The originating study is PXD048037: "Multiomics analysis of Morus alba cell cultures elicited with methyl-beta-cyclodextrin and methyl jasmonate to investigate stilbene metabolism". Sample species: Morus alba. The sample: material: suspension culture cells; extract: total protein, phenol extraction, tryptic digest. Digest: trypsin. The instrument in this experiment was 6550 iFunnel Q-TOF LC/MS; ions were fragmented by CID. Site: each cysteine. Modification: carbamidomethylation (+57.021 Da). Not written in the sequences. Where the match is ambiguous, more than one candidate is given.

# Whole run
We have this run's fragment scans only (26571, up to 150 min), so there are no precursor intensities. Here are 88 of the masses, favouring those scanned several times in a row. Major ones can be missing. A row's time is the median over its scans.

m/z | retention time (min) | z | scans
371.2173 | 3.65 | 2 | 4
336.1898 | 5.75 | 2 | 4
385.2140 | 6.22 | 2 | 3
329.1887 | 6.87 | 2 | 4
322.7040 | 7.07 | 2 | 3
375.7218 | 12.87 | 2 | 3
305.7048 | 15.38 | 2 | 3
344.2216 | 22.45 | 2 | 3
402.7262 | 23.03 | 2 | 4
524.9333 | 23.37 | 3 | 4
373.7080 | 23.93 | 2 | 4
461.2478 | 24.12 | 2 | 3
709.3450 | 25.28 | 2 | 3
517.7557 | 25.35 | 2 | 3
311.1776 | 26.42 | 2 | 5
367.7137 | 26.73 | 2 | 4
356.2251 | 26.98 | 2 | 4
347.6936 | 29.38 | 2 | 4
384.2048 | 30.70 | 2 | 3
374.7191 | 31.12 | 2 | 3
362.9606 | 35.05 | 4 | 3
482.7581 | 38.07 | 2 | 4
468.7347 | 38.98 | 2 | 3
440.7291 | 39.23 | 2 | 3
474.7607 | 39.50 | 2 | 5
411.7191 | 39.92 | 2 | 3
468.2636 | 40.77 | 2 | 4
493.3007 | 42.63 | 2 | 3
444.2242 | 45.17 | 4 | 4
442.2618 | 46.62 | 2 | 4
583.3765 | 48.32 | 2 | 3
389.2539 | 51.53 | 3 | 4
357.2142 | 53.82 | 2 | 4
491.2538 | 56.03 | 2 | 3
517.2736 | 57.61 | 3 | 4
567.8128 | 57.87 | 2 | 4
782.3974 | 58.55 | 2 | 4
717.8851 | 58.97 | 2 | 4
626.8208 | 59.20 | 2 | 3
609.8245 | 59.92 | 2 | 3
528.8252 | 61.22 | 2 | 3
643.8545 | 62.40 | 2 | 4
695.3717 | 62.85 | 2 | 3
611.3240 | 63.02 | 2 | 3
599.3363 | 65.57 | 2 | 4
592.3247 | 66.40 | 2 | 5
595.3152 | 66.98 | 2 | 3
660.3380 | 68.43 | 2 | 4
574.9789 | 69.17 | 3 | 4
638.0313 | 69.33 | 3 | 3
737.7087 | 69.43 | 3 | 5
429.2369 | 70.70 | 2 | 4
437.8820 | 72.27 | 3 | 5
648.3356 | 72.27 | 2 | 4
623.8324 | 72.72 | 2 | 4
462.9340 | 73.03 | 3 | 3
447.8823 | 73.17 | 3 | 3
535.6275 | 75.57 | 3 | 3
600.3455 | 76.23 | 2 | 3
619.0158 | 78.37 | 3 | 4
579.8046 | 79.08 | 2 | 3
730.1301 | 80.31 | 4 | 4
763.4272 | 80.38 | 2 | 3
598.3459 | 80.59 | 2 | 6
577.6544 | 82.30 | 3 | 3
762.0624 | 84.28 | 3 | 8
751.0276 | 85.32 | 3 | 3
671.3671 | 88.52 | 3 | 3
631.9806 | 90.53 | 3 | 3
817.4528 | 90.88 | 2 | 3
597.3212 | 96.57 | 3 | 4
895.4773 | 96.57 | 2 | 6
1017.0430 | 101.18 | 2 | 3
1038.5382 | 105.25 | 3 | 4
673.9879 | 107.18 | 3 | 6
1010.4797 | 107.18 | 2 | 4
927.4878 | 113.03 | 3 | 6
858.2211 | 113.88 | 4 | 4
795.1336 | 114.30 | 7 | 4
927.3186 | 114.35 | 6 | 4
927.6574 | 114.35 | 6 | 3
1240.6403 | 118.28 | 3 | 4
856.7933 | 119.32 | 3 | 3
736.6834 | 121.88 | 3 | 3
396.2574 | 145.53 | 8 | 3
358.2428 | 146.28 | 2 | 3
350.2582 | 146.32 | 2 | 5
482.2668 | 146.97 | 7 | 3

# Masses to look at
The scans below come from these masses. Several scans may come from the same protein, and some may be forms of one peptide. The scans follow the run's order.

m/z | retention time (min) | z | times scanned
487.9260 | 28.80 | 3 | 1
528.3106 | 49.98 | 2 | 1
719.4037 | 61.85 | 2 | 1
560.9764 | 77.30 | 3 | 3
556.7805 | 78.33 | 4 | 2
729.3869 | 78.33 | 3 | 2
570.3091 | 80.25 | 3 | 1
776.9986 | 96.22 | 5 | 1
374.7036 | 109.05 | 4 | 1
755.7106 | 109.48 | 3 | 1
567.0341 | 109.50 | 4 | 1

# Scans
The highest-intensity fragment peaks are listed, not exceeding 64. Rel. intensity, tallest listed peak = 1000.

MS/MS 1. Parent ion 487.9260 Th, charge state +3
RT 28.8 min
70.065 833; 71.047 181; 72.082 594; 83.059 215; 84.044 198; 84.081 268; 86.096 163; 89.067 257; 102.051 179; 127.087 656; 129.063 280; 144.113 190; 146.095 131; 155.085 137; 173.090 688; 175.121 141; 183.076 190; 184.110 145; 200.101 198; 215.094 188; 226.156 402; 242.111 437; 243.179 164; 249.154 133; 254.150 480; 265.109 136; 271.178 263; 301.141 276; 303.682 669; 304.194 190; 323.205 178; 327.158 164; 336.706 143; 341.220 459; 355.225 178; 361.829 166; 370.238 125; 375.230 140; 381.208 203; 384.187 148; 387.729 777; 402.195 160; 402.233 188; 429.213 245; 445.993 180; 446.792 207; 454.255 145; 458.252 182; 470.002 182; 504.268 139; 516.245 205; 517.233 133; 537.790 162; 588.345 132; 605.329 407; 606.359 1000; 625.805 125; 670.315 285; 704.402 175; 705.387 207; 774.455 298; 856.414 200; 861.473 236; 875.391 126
Best match: ATSAAAQSPAPPAPPK (prob. 75%)
Source protein: ATP synthase subunit beta (L484_025862, W9R2H6, Morus notabilis), if the peptide is right
Ions assigned: 70.065 -> imm(P) | 84.044 -> imm(Q-NH3) | 84.081 -> imm(K-NH3) | 173.090 -> b2+ | 226.156 -> y2-H2O+ | 242.111 -> b3-H2O+ | 303.682 -> y6++ | 323.205 -> y3-H2O+ | 341.220 -> y3+ | 384.187 -> b5-H2O+ | 387.729 -> y8++ | 402.195 -> b5+ | 606.359 -> y6+ | 670.315 -> b8-H2O+ | 774.455 -> y8+ | 856.414 -> b10+ | 861.473 -> y9+

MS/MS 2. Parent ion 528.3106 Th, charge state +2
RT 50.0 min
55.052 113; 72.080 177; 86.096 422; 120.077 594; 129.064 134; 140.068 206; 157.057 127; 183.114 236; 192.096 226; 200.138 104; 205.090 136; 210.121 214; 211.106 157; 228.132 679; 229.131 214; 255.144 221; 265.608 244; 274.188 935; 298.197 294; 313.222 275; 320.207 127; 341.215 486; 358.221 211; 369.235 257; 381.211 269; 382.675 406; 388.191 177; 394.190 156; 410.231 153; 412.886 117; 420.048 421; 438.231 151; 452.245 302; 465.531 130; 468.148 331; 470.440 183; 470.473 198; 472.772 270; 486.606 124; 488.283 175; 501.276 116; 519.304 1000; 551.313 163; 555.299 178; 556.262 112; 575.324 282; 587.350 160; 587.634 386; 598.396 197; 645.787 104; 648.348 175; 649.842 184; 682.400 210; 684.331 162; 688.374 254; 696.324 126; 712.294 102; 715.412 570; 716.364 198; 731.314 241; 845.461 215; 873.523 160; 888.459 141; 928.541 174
Best match: QVIGAVVDVR (prob. 90%)
Source protein: ATP synthase subunit beta (L484_025862, W9R2H6, Morus notabilis)
Ions assigned: 72.080 -> imm(V) | 86.096 -> imm(L/I) | 200.138 -> a2+ | 210.121 -> b2-H2O+ | 211.106 -> b2-NH3+ | 228.132 -> b2+ | 274.188 -> y2+ | 313.222 -> a3+ | 341.215 -> b3+ | 381.211 -> b4-NH3+ | 452.245 -> b5-NH3+ | 488.283 -> y4+ | 519.304 -> parent-H2O++ | 551.313 -> b6-NH3+ | 587.350 -> y5+ | 715.412 -> y7+

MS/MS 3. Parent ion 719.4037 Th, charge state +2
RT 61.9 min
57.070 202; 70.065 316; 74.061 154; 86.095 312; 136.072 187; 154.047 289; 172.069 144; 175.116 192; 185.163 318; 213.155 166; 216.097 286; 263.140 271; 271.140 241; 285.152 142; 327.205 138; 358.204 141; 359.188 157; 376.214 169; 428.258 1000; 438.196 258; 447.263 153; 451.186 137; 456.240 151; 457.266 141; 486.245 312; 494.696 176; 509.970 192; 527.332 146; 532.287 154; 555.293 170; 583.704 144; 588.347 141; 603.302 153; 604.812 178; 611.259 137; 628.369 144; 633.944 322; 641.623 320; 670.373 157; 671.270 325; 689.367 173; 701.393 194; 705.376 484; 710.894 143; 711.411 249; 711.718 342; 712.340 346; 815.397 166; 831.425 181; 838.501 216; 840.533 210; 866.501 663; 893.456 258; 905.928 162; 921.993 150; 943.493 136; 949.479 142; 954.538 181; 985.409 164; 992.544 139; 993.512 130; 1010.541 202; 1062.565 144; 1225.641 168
Best match: VLNTGS[Formyl]PITVPVGR (prob. 40%) / VLNTGSPIT[Formyl]VPVGR (prob. 20%)
Too few site-determining ions to place the modification firmly.
Source protein: ATP synthase subunit beta (L484_025862, W9R2H6, Morus notabilis), if the peptide is right
Ions assigned, assuming the first: 70.065 -> imm(P) | 86.095 -> imm(L/I) | 175.116 -> y1+ | 185.163 -> a2+ | 213.155 -> b2+ | 327.205 -> b3+ | 428.258 -> b4+ | 527.332 -> y5+ | 604.812 -> y12-NH3++ | 628.369 -> y6+ | 710.894 -> parent-NH3++ | 838.501 -> y8+ | 893.456 -> b9-H2O+ | 992.544 -> b10-H2O+ | 993.512 -> b10-NH3+ | 1010.541 -> b10+ | 1225.641 -> y12+

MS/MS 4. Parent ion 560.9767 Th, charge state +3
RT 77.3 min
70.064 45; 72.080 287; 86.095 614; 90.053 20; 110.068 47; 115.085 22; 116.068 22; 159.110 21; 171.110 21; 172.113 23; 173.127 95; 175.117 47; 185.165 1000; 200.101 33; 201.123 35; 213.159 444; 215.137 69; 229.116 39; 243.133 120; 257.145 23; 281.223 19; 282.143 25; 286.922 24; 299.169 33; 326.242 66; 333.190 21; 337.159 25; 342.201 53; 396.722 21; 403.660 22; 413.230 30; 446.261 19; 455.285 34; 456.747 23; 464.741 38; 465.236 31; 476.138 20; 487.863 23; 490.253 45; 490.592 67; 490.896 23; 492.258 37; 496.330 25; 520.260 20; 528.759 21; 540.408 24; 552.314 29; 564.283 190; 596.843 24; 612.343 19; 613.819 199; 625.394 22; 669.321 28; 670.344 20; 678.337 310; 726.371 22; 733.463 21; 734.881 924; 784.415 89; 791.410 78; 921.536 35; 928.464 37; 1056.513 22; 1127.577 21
Best match: LVLEVAQHLGESMVR (prob. 99%)
Source protein: ATP synthase subunit beta (L484_025862, W9R2H6, Morus notabilis)
Ions assigned: 72.080 -> imm(V) | 86.095 -> imm(L/I) | 175.117 -> y1+ | 185.165 -> a2+ | 200.101 -> int(AQ) | 201.123 -> int(EV-CO) | 213.159 -> b2+ | 215.137 -> int(LE-CO) | 229.116 -> int(EV) | 243.133 -> int(LE) | 299.169 -> int(VAQ) | 326.242 -> b3+ | 337.159 -> int(AQH) | 342.201 -> int(VLE) | 455.285 -> b4+ | 464.741 -> y8++ | 490.253 -> y13+++ | 490.592 -> y13+++ isotope | 492.258 -> y4+ | 520.260 -> y9-NH3++ | 528.759 -> y9++ | 564.283 -> y10++ | 613.819 -> y11++ | 625.394 -> b6+ | 678.337 -> y6+ | 726.371 -> y13-NH3++ | 734.881 -> y13++ | 784.415 -> y14++ | 791.410 -> y7+ | 928.464 -> y8+ | 1056.513 -> y9+ | 1127.577 -> y10+

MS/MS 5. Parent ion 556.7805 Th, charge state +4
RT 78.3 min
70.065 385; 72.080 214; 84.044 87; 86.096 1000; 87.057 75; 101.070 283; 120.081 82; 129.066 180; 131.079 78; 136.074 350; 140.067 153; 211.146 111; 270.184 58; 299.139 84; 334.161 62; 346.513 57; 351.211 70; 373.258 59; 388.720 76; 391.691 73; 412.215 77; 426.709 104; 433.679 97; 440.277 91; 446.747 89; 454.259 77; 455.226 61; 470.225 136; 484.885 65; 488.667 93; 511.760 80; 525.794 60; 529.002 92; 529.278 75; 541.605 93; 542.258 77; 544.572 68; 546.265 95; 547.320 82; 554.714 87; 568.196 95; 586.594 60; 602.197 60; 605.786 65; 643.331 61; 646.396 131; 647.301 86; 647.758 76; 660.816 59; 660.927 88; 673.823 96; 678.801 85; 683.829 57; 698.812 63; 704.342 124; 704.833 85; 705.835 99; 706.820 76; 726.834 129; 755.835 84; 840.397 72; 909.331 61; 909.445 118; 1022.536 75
Best match: unknown

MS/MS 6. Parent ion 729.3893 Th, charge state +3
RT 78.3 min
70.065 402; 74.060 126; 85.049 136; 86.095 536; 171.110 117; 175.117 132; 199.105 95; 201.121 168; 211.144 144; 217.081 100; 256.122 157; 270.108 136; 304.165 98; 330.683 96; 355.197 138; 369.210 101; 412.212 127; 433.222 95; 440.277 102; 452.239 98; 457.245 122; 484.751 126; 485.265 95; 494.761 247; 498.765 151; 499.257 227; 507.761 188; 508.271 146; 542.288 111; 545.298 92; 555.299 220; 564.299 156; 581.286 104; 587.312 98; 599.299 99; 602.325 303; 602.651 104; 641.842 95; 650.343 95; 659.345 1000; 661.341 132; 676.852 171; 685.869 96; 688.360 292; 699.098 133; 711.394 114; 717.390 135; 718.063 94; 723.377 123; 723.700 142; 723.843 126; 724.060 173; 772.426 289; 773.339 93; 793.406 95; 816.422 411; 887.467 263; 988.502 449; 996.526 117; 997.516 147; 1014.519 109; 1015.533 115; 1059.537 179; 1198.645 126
Best match: IPSAVGYQPTLATDLGGLQER (prob. 98%)
Source protein: ATP synthase subunit beta (L484_025862, W9R2H6, Morus notabilis)
Ions assigned: 70.065 -> imm(P) | 74.060 -> imm(T) | 86.095 -> imm(L/I) | 171.110 -> int(AV) | 175.117 -> y1+ | 211.144 -> b2+ | 217.081 -> int(TD) | 304.165 -> y2+ | 355.197 -> int(PSAV) | 369.210 -> b4+ | 494.761 -> y9++ | 545.298 -> y4+ | 599.299 -> int(PTLATD) | 602.325 -> y5+ | 659.345 -> y6+ | 676.852 -> y13-H2O++ | 685.869 -> y13++ | 688.360 -> b7+ | 723.377 -> parent-H2O+++ | 723.700 -> parent-NH3+++ | 772.426 -> y7+ | 816.422 -> b8+ | 887.467 -> y8+ | 988.502 -> y9+ | 996.526 -> b10-H2O+ | 997.516 -> b10-NH3+ | 1014.519 -> b10+ | 1059.537 -> y10+ | 1198.645 -> b12+

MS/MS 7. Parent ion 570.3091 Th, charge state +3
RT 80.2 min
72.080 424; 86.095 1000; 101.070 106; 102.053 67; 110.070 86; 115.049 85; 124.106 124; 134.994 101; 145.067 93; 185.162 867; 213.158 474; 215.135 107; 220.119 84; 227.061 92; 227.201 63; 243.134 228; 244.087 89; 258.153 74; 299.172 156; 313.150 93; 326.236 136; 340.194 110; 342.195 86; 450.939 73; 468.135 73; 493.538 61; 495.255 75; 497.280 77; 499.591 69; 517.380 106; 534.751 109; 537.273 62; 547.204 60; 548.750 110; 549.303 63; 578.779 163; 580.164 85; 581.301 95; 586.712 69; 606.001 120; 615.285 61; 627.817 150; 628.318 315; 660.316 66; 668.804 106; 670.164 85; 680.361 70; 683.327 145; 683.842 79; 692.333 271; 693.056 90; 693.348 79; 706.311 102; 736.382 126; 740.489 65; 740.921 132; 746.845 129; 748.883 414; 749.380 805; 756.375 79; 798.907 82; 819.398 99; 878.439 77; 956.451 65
Best match: LVLEVAQHLGES[Formyl]MVR (prob. 35%)
Source protein: ATP synthase subunit beta (L484_025862, W9R2H6, Morus notabilis), if the peptide is right
Ions assigned: 72.080 -> imm(V) | 86.095 -> imm(L/I) | 101.070 -> imm(Q) | 102.053 -> imm(E) | 110.070 -> imm(H) | 185.162 -> a2+ | 213.158 -> b2+ | 243.134 -> int(LE) | 326.236 -> b3+ | 627.817 -> y11++ | 683.327 -> y12-H2O++ | 692.333 -> y12++ | 706.311 -> y6+ | 748.883 -> y13++ | 819.398 -> y7+ | 956.451 -> y8+

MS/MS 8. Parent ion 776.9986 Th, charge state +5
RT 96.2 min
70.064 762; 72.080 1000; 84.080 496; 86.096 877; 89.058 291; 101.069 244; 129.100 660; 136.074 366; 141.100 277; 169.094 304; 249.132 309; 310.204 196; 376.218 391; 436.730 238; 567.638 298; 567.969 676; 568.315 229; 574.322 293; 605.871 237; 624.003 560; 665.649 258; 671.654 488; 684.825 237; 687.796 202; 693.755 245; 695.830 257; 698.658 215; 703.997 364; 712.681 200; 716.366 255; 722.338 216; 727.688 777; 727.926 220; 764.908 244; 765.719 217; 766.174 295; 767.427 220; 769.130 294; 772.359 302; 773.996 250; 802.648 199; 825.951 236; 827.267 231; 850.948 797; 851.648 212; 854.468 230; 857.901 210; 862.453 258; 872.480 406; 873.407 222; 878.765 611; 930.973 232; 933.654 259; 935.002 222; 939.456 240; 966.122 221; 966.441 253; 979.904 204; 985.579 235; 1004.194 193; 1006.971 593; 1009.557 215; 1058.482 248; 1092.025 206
Best match: not identified

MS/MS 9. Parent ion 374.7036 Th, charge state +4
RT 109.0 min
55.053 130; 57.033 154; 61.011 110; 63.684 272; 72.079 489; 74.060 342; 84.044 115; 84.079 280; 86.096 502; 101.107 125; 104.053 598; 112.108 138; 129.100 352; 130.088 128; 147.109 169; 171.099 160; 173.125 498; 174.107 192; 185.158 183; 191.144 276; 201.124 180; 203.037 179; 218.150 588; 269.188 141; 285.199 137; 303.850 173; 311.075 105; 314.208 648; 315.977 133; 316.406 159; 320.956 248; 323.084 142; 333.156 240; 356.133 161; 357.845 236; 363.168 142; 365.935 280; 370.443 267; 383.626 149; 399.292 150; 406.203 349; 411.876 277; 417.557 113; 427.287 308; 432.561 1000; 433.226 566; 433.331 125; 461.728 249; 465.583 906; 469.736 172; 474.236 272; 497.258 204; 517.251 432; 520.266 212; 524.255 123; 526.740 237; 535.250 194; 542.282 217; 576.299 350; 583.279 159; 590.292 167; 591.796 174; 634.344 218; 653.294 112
Best match: TVLIMELINNVAK with a calcium ion in place of two protons (+37.947 Da); the site is not settled (prob. 90%)
Source protein: ATP synthase subunit beta (L484_025862, W9R2H6, Morus notabilis)
Ions assigned: 72.079 -> imm(V) | 74.060 -> y1++ | 84.079 -> imm(K-NH3) | 86.096 -> imm(L/I) | 101.107 -> imm(K) | 104.053 -> imm(M) | 130.088 -> y1-NH3+ | 173.125 -> a2+ | 201.124 -> b2+ | 218.150 -> y2+ | 314.208 -> b3+ | 370.443 -> parent-NH3++++ | 427.287 -> b4+ | 469.736 -> y8++ | 526.740 -> y9-NH3++ | 535.250 -> y9++ | 583.279 -> y10-NH3++ | 591.796 -> y10++

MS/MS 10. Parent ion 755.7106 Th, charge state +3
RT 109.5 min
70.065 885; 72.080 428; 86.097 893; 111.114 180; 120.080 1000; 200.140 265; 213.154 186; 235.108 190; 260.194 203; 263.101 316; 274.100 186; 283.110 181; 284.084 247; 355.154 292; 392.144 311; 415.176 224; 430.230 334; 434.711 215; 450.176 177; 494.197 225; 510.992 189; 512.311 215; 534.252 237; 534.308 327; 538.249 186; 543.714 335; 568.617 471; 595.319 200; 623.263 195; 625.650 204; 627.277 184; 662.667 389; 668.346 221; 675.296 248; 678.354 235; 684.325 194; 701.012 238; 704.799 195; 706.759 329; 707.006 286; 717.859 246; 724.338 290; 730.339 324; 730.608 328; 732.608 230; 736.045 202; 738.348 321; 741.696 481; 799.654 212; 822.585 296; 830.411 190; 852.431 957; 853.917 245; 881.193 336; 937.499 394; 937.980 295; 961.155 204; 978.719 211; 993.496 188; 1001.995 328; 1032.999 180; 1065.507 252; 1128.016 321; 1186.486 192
Best match: unassigned

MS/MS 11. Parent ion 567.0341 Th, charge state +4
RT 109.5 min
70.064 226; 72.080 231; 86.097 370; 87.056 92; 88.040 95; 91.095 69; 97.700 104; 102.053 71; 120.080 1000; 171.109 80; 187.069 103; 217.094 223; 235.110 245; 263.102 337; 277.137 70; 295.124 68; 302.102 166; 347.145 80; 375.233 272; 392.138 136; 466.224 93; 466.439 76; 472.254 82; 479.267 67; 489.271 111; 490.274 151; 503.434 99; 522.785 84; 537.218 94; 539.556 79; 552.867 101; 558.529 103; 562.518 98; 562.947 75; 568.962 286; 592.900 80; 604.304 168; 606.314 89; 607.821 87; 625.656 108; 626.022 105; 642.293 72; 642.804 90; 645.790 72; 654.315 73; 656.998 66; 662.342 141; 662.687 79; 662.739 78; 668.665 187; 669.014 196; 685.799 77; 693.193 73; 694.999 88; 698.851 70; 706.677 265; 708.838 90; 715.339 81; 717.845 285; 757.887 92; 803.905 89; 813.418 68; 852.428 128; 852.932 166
Best match: FDEGLPPILTALEVQDNSIR with a calcium ion in place of two protons (+37.947 Da); the site is not settled (prob. 40%)
Source protein: ATP synthase subunit beta (L484_025862, W9R2H6, Morus notabilis), if the peptide is right
Ions assigned: 70.064 -> imm(P) | 72.080 -> imm(V) | 86.097 -> imm(L/I) | 87.056 -> imm(N) | 88.040 -> imm(D) | 102.053 -> imm(E) | 120.080 -> imm(F) | 187.069 -> int(EG) | 235.110 -> a2+ | 263.102 -> b2+ | 375.233 -> y3+ | 392.138 -> b3+ | 472.254 -> y4-NH3+ | 489.271 -> y4+ | 562.518 -> parent-H2O++++ | 604.304 -> y5+ | 642.293 -> y11++ | 698.851 -> y12++ | 715.339 -> y6-NH3+ | 803.905 -> y14++ | 813.418 -> y7-H2O+ | 852.428 -> y15++ | 852.932 -> y15++ isotope

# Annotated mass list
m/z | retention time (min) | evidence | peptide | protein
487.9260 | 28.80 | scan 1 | ATSAAAQSPAPPAPPK (uncertain) | ATP synthase subunit beta (W9R2H6), if the peptide is right
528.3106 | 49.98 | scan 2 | QVIGAVVDVR | ATP synthase subunit beta (W9R2H6)
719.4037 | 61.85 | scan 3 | VLNTGS[Formyl]PITVPVGR (only a guess) | ATP synthase subunit beta (W9R2H6), if the peptide is right
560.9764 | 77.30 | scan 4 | LVLEVAQHLGESMVR | ATP synthase subunit beta (W9R2H6)
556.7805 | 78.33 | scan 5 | unknown | -
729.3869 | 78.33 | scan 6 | IPSAVGYQPTLATDLGGLQER | ATP synthase subunit beta (W9R2H6)
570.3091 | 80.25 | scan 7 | LVLEVAQHLGES[Formyl]MVR (only a guess) | ATP synthase subunit beta (W9R2H6), if the peptide is right
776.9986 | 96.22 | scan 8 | unknown | -
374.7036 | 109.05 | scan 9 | TVLIMELINNVAK + a calcium ion in place of two protons (+37.947 Da) (site open) | ATP synthase subunit beta (W9R2H6)
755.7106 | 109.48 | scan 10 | unknown | -
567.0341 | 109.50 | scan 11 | FDEGLPPILTALEVQDNSIR, carrying a calcium ion in place of two protons (+37.947 Da) at an undetermined site (only a guess) | ATP synthase subunit beta (W9R2H6), if the peptide is right

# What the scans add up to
- Scans 2, 4, 6 and 9: 4 peptides of ATP synthase subunit beta (L484_025862, W9R2H6, Morus notabilis). These scans cover residues 89-98, 119-133, 237-249 and 351-371 of its 555 residues. Scans 1, 3, 7 and 11 may belong here too.